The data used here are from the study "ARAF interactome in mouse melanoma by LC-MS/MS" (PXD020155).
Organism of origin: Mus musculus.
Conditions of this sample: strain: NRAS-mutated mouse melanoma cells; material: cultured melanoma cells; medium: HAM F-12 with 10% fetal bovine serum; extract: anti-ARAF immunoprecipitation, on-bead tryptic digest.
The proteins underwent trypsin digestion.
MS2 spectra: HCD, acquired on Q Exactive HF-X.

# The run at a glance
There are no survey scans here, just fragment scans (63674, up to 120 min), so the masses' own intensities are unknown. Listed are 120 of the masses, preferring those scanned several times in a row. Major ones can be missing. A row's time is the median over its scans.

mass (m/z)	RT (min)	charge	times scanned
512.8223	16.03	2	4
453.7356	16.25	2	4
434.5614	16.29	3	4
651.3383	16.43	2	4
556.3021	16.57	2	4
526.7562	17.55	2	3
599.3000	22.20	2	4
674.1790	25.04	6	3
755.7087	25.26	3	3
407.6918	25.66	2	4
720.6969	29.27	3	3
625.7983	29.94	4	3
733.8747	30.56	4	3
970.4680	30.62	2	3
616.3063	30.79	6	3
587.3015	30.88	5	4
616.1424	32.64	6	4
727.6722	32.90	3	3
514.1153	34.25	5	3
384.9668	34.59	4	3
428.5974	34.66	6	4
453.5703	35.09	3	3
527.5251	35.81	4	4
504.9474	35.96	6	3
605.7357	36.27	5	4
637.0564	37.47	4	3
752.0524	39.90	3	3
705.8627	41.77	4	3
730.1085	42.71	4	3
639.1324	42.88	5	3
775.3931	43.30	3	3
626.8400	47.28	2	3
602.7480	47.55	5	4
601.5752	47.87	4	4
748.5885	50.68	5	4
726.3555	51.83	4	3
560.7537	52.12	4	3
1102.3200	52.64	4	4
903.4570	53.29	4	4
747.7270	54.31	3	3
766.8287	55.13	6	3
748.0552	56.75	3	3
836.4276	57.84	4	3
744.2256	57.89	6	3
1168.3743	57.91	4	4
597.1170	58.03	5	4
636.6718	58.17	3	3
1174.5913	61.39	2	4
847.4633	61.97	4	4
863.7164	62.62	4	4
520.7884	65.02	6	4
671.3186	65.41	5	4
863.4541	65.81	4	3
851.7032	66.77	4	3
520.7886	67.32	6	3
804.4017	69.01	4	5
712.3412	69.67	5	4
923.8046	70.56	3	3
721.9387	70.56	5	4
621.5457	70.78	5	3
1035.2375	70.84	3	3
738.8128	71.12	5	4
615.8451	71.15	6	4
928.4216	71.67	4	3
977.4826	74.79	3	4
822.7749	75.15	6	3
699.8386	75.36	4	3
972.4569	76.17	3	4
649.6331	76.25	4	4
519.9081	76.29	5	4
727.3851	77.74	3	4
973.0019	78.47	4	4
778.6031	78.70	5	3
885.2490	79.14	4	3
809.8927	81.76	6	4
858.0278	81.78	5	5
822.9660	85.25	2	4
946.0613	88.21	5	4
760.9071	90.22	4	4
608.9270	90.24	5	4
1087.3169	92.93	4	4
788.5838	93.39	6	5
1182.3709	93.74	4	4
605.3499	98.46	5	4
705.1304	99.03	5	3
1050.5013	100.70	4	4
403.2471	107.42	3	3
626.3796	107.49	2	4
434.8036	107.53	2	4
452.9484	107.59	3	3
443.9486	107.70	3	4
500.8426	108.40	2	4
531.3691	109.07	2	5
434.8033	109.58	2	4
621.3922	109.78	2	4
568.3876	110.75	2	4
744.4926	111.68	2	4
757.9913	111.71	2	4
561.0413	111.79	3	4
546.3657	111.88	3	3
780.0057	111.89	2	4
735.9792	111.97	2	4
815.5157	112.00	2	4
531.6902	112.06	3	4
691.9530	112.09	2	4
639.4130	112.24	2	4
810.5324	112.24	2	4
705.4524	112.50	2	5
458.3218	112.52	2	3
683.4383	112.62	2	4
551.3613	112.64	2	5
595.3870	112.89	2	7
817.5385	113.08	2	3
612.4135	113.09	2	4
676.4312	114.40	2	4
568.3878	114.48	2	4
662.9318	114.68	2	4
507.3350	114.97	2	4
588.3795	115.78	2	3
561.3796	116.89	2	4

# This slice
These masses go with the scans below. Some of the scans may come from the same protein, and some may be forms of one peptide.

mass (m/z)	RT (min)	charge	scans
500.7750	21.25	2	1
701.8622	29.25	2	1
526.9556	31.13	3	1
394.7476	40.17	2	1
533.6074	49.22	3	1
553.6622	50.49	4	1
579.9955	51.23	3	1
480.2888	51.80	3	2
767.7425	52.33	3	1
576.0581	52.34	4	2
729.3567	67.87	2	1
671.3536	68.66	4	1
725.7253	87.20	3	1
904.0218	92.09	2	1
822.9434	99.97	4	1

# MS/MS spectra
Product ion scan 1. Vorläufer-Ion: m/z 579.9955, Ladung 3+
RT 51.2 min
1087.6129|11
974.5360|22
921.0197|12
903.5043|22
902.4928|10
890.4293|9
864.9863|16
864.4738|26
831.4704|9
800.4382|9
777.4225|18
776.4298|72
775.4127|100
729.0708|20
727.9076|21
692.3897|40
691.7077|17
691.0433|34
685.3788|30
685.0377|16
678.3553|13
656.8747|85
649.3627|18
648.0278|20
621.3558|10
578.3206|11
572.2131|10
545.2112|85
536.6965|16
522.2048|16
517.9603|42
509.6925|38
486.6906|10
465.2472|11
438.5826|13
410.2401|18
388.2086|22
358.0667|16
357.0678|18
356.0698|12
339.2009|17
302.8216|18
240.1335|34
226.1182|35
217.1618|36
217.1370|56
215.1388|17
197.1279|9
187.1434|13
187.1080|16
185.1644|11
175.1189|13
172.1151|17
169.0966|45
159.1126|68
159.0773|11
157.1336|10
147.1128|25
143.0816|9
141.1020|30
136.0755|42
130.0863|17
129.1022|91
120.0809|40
Ions assigned:
175.1189,y1 +R
678.3553,y6
775.4127,y7 +P
388.2086,y7(2+)
903.5043,y8 +K
974.5360,y9 +A
1087.6129,y10 +L
656.8747,y12(2+) +PQ
692.3897,y13(2+) +A
727.9076,y14(2+) +A
776.4298,y15(2+) +P
517.9603,y15(3+)
187.1080,b2 +SV
169.0966,b2-18
159.1126,a2
240.1335,int. PAA
339.2009,int. PQL
410.2401,int. APQL
465.2472,int. PAAPQ
Putative IDs:
  SVPAAPQLAKPGTTMLR: 99%
From: YEATS domain-containing protein 2 (Yeats2, Q3TUF7)

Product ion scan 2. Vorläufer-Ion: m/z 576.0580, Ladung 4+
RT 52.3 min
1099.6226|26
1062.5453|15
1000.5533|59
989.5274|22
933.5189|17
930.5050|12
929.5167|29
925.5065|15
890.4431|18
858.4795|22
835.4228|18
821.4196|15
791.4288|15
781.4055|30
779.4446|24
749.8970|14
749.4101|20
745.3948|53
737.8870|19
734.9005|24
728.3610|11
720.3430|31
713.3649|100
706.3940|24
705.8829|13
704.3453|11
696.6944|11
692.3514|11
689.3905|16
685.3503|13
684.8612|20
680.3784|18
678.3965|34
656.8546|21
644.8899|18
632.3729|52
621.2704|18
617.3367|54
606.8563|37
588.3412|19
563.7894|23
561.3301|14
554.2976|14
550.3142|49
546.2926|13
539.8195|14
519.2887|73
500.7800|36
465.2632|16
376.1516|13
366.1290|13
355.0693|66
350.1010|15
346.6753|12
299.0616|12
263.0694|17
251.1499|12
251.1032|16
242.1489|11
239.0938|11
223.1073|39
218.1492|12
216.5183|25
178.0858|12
Ions assigned:
519.2887,y4
632.3729,y5 +I
779.4446,y6 +F
933.5189,y8 +GP
1062.5453,y9 +E
656.8546,y11(2+) +HL
706.3940,y12(2+) +V
734.9005,y13(2+) +G
791.4288,y14(2+) +L
554.2976,y22(4+)
621.2704,b8
720.3430,b9 +V
890.4431,b11 +LG
989.5274,b12 +V
563.7894,b13(2+) +H
684.8612,b15(2+) +LE
713.3649,b16(2+) +G
835.4228,b18(2+) +PF
858.4795,y7-18
692.3514,a9
Putative IDs:
  SGGPHGAGVLGVHLEGPFISREK: 99%
From: N-acetylglucosamine-6-phosphate deacetylase (Amdhd2, Q8JZV7)
Likely interfering peptide: YSDM[Oxidation]IVAAIQAEKNR/3 at m/z 575.63, with b2 251.1032, b3 366.1290, y5 617.3367, y6 745.3948, y8 929.5167, y9 1000.5533, y10 1099.6226

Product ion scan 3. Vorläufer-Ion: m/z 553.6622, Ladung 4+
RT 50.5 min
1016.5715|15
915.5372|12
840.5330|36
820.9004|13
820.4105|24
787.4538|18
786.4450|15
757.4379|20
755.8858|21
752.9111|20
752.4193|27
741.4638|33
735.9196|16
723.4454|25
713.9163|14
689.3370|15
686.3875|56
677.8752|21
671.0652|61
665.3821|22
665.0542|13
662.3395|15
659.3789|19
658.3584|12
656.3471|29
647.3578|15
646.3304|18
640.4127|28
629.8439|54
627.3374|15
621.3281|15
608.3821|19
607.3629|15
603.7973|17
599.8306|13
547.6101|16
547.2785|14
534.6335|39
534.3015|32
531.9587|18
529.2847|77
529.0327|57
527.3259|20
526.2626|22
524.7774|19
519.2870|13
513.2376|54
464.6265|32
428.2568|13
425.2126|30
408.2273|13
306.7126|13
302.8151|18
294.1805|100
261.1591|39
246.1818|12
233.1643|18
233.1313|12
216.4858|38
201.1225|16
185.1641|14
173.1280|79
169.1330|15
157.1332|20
Ions assigned: no ion series assigned
Putative IDs: unidentified

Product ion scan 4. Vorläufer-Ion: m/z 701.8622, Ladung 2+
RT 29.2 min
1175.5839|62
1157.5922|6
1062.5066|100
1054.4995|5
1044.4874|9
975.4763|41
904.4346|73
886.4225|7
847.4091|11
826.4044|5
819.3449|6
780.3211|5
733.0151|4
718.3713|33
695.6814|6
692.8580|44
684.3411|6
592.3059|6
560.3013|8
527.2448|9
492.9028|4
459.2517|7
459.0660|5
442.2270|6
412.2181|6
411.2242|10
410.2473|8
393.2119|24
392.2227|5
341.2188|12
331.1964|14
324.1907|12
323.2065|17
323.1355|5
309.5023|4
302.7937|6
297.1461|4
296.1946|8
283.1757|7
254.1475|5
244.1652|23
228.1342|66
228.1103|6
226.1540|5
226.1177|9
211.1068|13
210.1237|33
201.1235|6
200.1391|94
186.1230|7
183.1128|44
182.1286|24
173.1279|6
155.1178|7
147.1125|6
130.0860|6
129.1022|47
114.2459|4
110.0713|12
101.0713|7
Ions assigned:
147.1125,y1 +K
244.1652,y2 +P
331.1964,y3 +S
459.2517,y4 +Q
560.3013,y5 +T
718.3713,y7 +GT
847.4091,y8 +E
904.4346,y9 +G
975.4763,y10 +A
1062.5066,y11 +S
1175.5839,y12 +I
228.1342,b2 +QV
341.2188,b3 +I
129.1022,y1-18
130.0860,y1-17
226.1540,y2-18
442.2270,y4-17
886.4225,y9-18
1044.4874,y11-18
1157.5922,y12-18
210.1237,b2-18
211.1068,b2-17
323.2065,b3-18
324.1907,b3-17
411.2242,b4-17
826.4044,b9-17
1054.4995,b11-18
101.0713,a1
200.1391,a2
692.8580,parent-18(2+)
173.1279,int. IS-28
183.1128,int. IS-18
201.1235,int. IS
Putative IDs:
  QVISAGEGTTQSPK: 99%
From: YEATS domain-containing protein 2 (Yeats2, Q3TUF7)

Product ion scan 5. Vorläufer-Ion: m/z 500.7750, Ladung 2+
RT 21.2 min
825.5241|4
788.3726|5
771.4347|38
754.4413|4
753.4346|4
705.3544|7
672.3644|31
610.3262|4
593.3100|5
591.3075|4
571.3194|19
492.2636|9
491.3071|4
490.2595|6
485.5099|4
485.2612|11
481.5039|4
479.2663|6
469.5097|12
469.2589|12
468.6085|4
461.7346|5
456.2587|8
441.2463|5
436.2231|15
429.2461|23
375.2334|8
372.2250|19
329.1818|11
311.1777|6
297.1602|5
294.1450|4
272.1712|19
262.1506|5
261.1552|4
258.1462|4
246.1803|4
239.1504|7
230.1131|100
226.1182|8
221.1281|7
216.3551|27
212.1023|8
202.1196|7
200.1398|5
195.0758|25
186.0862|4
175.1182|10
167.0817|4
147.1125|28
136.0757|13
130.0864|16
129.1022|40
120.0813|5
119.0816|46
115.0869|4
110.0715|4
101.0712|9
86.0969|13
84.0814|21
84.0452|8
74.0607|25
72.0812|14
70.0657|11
Ions assigned:
147.1125,y1 +K
372.2250,y3 +PQ
429.2461,y4 +G
571.3194,y6 +AA
672.3644,y7 +T
771.4347,y8 +V
230.1131,b2 +TQ
329.1818,b3 +V
129.1022,y1-18
130.0864,y1-17
258.1462,y2-17
441.2463,y9-18(2+)
212.1023,b2-18
74.0607,a1
202.1196,a2
492.2636,parent-17(2+)
226.1182,int. PQ
70.0657,imm. P
72.0812,imm. V
84.0452,imm. Q-17
84.0814,imm. K-17
101.0712,imm. Q
Putative IDs:
  TQVTAAGPQK: 99%
From: YEATS domain-containing protein 2 (Yeats2, Q3TUF7)

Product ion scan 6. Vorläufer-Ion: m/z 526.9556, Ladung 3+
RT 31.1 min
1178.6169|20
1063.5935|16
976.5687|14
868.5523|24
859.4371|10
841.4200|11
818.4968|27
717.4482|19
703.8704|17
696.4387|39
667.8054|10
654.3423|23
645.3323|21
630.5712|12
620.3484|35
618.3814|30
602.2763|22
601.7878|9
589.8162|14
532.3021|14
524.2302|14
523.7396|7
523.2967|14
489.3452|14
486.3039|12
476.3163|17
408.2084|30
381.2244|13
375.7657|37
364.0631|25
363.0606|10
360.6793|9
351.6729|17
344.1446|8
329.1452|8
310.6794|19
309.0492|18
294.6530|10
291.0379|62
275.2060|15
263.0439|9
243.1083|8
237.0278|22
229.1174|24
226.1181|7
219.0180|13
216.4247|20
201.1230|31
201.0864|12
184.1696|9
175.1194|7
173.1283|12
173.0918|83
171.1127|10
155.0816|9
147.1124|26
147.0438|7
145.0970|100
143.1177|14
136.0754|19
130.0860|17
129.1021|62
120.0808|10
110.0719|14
Ions assigned:
175.1194,y1 +R
486.3039,y4 +ITP
696.4387,y6 +PI
408.2084,b4
360.6793,b7(2+) +PTN
654.3423,b12(2+)
294.6530,b6-18(2+)
351.6729,b7-18(2+)
645.3323,b12-18(2+)
110.0719,imm. H
136.0754,imm. Y
Putative IDs:
  RGGHPTNYPIITPR: 90%
From: EMI domain-containing protein 1 (Emid1, Q91VF5)
Likely interfering peptide: KPMSLASGSVPAAPHK/3 at m/z 526.62, with y1 147.1124, y3 381.2244, y5 523.2967, y6 620.3484, b9 859.4371

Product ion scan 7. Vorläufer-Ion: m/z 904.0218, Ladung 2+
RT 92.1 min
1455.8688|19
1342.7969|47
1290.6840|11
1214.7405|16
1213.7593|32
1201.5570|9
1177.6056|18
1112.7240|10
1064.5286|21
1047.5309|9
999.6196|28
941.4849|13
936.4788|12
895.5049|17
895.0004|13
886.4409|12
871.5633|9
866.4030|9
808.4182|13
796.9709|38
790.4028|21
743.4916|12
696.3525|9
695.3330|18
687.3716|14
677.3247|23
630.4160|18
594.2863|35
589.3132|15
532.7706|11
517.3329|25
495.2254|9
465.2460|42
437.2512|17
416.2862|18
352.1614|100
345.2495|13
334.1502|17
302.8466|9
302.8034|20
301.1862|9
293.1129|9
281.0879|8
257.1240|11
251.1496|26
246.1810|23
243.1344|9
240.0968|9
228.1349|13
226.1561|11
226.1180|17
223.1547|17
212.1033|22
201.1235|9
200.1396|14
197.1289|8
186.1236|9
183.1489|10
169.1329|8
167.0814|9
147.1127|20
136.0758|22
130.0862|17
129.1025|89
Ions assigned:
147.1127,y1 +K
246.1810,y2 +V
345.2495,y3 +V
416.2862,y4 +A
517.3329,y5 +T
630.4160,y6 +L
871.5633,y8 +QL
999.6196,y9 +Q
1213.7593,y11 +TI
1342.7969,y12 +E
1455.8688,y13 +L
796.9709,y14(2+) +H
352.1614,b3 +VDH
465.2460,b4 +L
594.2863,b5 +E
695.3330,b6 +T
808.4182,b7 +I
936.4788,b8 +Q
1064.5286,b9 +Q
532.7706,b9(2+)
1177.6056,b10 +L
589.3132,b10(2+)
129.1025,y1-18
130.0862,y1-17
334.1502,b3-18
677.3247,b6-18
790.4028,b7-18
687.3716,b12-18(2+)
437.2512,a4
895.5049,parent-17(2+)
223.1547,int. HL-28
243.1344,int. LE
251.1496,int. HL
257.1240,int. QQ
Putative IDs:
  VDHLETIQQLLTAVVK: 99%
From: YEATS domain-containing protein 2 (Yeats2, Q3TUF7)

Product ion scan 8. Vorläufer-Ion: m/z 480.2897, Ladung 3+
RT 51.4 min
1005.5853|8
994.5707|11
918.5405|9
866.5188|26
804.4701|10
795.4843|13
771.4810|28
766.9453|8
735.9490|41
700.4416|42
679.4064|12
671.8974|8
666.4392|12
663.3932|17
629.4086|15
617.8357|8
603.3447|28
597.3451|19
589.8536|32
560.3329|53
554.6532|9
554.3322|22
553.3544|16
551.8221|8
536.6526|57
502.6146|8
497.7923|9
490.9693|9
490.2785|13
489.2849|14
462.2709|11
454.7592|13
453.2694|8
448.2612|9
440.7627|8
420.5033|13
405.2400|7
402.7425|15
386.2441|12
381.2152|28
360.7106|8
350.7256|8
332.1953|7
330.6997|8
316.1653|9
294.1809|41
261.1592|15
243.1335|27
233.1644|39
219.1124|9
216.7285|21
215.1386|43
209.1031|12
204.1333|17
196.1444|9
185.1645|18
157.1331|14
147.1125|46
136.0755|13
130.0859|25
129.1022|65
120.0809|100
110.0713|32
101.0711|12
Ions assigned:
147.1125,y1 +K
553.3544,y4 +HRL
666.4392,y5 +I
795.4843,y6 +E
866.5188,y7 +A
994.5707,y8 +Q
497.7923,y8(2+)
554.3322,y9(2+) +L
589.8536,y10(2+) +A
663.3932,y11(2+) +F
261.1592,b2 +LF
332.1953,b3 +A
129.1022,y1-18
130.0859,y1-17
489.2849,y8-17(2+)
233.1644,a2
101.0711,imm. Q
110.0713,imm. H
120.0809,imm. F
Putative IDs:
  LFALQAEIHRLK: 99%
From: WD repeat-containing protein 91 (Wdr91, Q7TMQ7)
Likely interfering peptide: LEAHIRVPSFAAGRVIGK/4 at m/z 481.03, with y2 204.1333, b2 243.1335, y6 629.4086, y7 700.4416, y8 771.4810, y10 1005.5853

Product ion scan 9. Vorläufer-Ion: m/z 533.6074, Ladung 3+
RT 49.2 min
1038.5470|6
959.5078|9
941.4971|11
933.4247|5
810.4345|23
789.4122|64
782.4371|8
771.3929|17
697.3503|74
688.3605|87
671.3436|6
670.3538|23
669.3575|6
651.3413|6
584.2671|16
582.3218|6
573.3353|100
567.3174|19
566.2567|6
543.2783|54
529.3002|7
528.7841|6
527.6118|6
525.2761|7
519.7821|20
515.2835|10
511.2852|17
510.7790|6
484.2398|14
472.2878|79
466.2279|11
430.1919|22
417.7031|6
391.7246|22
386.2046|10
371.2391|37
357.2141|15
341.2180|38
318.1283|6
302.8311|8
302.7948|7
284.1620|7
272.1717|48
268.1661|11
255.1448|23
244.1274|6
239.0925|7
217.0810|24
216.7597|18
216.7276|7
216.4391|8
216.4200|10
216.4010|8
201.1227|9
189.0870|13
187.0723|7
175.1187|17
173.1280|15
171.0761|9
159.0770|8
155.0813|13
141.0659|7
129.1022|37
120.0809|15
Ions assigned:
341.2180,y3 +PPK
567.3174,y5 +PE
284.1620,y5(2+)
941.4971,y9
217.0810,b2 +TD
543.2783,b5 +KTP
933.4247,b9
129.1022,y1-18
525.2761,b5-18
189.0870,a2
515.2835,a5
527.6118,parent-18(3+)
120.0809,imm. F
Putative IDs:
  TDKTPDGFAVPEPPK: 90%
From: ATP-dependent RNA helicase DDX42 (Ddx42, Q810A7)
Likely interfering peptide: GEKDIPGLTDTTVPR/3 at m/z 533.62, with y1 175.1187, b2 187.0723, y2 272.1717, y3 371.2391, b4 430.1919, y4 472.2878, y5 573.3353, y6 688.3605, b7 697.3503, y7 789.4122, b8 810.4345

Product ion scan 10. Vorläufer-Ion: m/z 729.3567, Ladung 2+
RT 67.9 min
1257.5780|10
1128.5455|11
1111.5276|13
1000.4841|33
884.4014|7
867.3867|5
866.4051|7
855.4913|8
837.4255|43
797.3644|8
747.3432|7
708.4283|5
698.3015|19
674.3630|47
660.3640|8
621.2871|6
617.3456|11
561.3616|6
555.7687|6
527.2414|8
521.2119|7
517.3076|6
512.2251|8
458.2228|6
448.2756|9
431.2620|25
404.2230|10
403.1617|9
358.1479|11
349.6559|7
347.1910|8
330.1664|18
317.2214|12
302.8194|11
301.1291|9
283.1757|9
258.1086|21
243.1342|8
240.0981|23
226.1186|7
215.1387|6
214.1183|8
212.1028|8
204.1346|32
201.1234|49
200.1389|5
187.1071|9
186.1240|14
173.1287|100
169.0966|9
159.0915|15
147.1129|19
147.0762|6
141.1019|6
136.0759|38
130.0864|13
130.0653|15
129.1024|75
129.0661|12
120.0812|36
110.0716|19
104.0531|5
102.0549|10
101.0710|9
Ions assigned:
147.1129,y1 +K
204.1346,y2 +G
317.2214,y3 +I
431.2620,y4 +N
617.3456,y5 +W
674.3630,y6 +G
837.4255,y7 +Y
1000.4841,y8 +Y
1128.5455,y9 +Q
201.1234,b2 +SL
330.1664,b3 +E
458.2228,b4 +Q
621.2871,b5 +Y
129.1024,y1-18
130.0864,y1-17
186.1240,y2-18
187.1071,y2-17
1111.5276,y9-17
173.1287,a2
215.1387,int. LE-28
240.0981,int. EQ-18
243.1342,int. LE
258.1086,int. EQ
301.1291,int. WN
521.2119,int. YGWN
101.0710,imm. Q
102.0549,imm. E
136.0759,imm. Y
159.0915,imm. W
Putative IDs:
  SLEQYYGWNIGK: 99%
From: YEATS domain-containing protein 2 (Yeats2, Q3TUF7)

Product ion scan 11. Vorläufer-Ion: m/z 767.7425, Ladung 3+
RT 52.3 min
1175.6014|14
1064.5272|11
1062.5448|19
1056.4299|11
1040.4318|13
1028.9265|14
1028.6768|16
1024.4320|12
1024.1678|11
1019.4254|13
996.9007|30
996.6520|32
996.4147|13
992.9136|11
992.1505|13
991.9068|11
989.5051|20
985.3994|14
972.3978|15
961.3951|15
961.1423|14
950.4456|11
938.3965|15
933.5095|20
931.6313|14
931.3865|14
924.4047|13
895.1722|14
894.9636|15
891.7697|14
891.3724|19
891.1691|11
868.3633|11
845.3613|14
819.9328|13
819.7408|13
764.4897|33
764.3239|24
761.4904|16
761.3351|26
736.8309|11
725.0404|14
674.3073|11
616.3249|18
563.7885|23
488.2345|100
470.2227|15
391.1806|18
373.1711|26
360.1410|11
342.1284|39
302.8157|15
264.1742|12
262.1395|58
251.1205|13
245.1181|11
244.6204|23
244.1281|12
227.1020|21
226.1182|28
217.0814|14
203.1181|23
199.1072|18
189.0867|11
The same neutral mass as scan 2, at another charge and at about the same time. Shared peaks include that scan's b12, b13(2+), y8 and y9.
Ions assigned:
933.5095,y8
1062.5448,y9 +E
989.5051,b12
563.7885,b13(2+) +H
Putative IDs:
  SGGPHGAGVLGVHLEGPFISREK: 60%
From: N-acetylglucosamine-6-phosphate deacetylase (Amdhd2, Q8JZV7), if the peptide is right

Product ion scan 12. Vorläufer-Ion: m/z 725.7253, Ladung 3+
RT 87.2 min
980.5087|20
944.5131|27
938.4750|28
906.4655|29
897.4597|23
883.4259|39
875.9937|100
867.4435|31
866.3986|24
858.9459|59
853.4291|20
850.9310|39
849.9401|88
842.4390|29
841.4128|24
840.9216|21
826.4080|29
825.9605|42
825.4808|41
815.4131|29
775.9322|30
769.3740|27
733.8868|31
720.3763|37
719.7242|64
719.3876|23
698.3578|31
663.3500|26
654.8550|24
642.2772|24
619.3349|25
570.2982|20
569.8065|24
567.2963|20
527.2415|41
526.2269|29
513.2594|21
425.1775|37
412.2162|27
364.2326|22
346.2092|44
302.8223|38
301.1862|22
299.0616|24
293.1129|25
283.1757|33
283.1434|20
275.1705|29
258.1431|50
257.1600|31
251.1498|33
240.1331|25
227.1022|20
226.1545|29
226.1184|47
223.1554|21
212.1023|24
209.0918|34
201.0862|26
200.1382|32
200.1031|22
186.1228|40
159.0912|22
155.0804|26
Ions assigned:
275.1705,y2 +QK
346.2092,y3 +A
867.4435,y8
719.3876,y13(2+)
775.9322,y14(2+) +L
825.4808,y15(2+) +V
875.9937,y16(2+) +T
944.5131,y17(2+) +H
201.0862,b2 +[Acetyl]-AS
425.1775,b4 +SH
526.2269,b5 +T
513.2594,b9(2+)
569.8065,b10(2+) +L
619.3349,b11(2+) +V
654.8550,b12(2+) +A
733.8868,b14(2+) +SA
815.4131,b15(2+) +Y
858.9459,b16(2+) +S
257.1600,y2-18
258.1431,y2-17
720.3763,b7-18
849.9401,b16-18(2+)
906.4655,b17-18(2+)
719.7242,parent-18(3+)
200.1031,int. AQ
Putative IDs:
  [Acetyl]-ASSHTVLMRLVASAYSIAQK: 99%
From: 3'(2'),5'-bisphosphate nucleotidase 1 (Bpnt1, Q9Z0S1)

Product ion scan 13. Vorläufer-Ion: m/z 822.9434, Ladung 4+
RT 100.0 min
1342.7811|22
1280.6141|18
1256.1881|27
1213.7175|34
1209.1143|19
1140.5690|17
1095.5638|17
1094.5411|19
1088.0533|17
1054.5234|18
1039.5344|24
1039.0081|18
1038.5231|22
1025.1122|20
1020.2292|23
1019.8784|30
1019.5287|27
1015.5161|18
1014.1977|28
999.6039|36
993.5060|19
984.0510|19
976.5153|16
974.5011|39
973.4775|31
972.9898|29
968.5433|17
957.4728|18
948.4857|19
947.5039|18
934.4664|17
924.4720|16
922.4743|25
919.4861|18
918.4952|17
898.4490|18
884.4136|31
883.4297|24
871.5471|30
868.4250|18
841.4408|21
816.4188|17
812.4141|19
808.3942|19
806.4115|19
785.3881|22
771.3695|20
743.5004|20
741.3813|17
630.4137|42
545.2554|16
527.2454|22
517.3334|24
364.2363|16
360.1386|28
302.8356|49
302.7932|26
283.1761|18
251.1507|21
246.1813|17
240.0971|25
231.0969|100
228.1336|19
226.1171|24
Ions assigned:
246.1813,y2 +VK
517.3334,y5 +TAV
630.4137,y6 +L
743.5004,y7 +L
871.5471,y8 +Q
999.6039,y9 +Q
1342.7811,y12 +ETI
1256.1881,y22(2+)
231.0969,b2 +TE
360.1386,b3 +E
972.9898,b17(2+)
Putative IDs:
  TEESSELSNYVIKVDHLETIQQLLTAVVK isolated at M+2: 90%
From: YEATS domain-containing protein 2 (Yeats2, Q3TUF7)

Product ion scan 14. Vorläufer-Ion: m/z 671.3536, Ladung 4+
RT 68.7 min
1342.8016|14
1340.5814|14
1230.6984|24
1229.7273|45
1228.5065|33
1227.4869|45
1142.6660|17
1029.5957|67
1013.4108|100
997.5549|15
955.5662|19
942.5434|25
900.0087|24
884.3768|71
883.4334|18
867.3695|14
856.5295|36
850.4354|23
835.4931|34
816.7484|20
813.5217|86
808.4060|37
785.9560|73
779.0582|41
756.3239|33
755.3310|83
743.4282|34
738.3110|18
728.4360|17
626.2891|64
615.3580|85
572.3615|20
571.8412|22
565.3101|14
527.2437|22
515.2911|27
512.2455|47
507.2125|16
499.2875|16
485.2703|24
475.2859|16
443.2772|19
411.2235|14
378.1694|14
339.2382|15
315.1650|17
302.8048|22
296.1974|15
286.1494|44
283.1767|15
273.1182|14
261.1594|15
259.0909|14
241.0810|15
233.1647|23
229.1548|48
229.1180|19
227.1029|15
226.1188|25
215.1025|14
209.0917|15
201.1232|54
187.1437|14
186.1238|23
Ions assigned:
475.2859,y4
813.5217,y7 +PLK
942.5434,y8 +E
1029.5957,y9 +S
515.2911,y9(2+)
1142.6660,y10 +L
571.8412,y10(2+)
1229.7273,y11 +S
615.3580,y11(2+)
1342.8016,y12 +L
728.4360,y13(2+) +I
785.9560,y14(2+) +D
835.4931,y15(2+) +V
900.0087,y16(2+) +E
286.1494,b2 +RE
512.2455,b4 +PE
626.2891,b5 +N
755.3310,b6 +E
378.1694,b6(2+)
884.3768,b7 +E
1013.4108,b8 +E
507.2125,b8(2+)
1340.5814,b11 +VDI
808.4060,b21(3+)
738.3110,b6-17
201.1232,int. LS
209.0917,int. EP-18
215.1025,int. VD
227.1029,int. EP
229.1180,int. EV
241.0810,int. EE-18
259.0909,int. EE
339.2382,int. PLK
Putative IDs:
  REPENEEEVDILSLSEPLKTNIK: 99%
From: YEATS domain-containing protein 2 (Yeats2, Q3TUF7)

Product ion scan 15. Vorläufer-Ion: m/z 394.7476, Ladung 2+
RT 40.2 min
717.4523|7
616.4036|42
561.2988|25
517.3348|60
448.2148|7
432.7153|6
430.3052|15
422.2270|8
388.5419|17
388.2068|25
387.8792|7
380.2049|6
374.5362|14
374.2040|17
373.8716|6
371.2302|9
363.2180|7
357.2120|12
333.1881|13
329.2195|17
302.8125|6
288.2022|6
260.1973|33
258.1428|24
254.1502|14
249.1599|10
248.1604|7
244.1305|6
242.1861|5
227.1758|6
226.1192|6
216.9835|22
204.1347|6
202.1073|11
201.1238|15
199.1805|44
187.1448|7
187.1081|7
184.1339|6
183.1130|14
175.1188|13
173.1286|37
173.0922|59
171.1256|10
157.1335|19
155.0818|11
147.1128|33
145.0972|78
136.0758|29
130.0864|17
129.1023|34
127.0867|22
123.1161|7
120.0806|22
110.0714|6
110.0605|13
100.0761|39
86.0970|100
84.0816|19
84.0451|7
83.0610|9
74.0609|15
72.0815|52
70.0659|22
Ions assigned:
147.1128,y1 +K
260.1973,y2 +L
430.3052,y4 +GL
517.3348,y5 +S
616.4036,y6 +V
717.4523,y7 +T
173.0922,b2 +AT
129.1023,y1-18
130.0864,y1-17
242.1861,y2-18
155.0818,b2-18
254.1502,b3-18
145.0972,a2
173.1286,int. TV-28
183.1130,int. TV-18
187.1081,int. VS
199.1805,int. LL-28
201.1238,int. TV
226.1192,int. VSG-18
227.1758,int. LL
244.1305,int. VSG
258.1428,int. SGL
357.2120,int. VSGL
371.2302,int. SGLL
72.0815,imm. V
74.0609,imm. T
84.0816,imm. K-17
86.0970,imm. L/I
Putative IDs:
  ATVSGLLK: 99%
From: YEATS domain-containing protein 2 (Yeats2, Q3TUF7) (or a close relative)

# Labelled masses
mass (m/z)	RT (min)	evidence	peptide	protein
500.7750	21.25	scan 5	TQVTAAGPQK	Yeats2
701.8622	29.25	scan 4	QVISAGEGTTQSPK	Yeats2
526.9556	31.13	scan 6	RGGHPTNYPIITPR	Emid1
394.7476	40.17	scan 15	ATVSGLLK	Yeats2 (or a close relative)
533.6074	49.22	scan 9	TDKTPDGFAVPEPPK	Ddx42
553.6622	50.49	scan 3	unlabelled	-
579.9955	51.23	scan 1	SVPAAPQLAKPGTTMLR	Yeats2
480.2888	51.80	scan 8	LFALQAEIHRLK	Wdr91
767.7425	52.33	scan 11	SGGPHGAGVLGVHLEGPFISREK (uncertain)	Amdhd2, if the peptide is right
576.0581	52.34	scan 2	SGGPHGAGVLGVHLEGPFISREK	Amdhd2
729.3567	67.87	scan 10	SLEQYYGWNIGK	Yeats2
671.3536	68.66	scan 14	REPENEEEVDILSLSEPLKTNIK	Yeats2
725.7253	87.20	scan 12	[Acetyl]-ASSHTVLMRLVASAYSIAQK	Bpnt1
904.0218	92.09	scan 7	VDHLETIQQLLTAVVK	Yeats2
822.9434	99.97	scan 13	TEESSELSNYVIKVDHLETIQQLLTAVVK isolated at M+2	Yeats2

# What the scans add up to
- Scans 1, 4, 5, 7, 10, 13, 14 and 15: 8 peptides of YEATS domain-containing protein 2 (Yeats2, Q3TUF7). These scans cover residues 629-642, 718-727, 916-932, 1013-1020, 1116-1144, 1163-1174 and 1271-1293 of its 1407 residues. 1 of the peptides could also come from a close relative.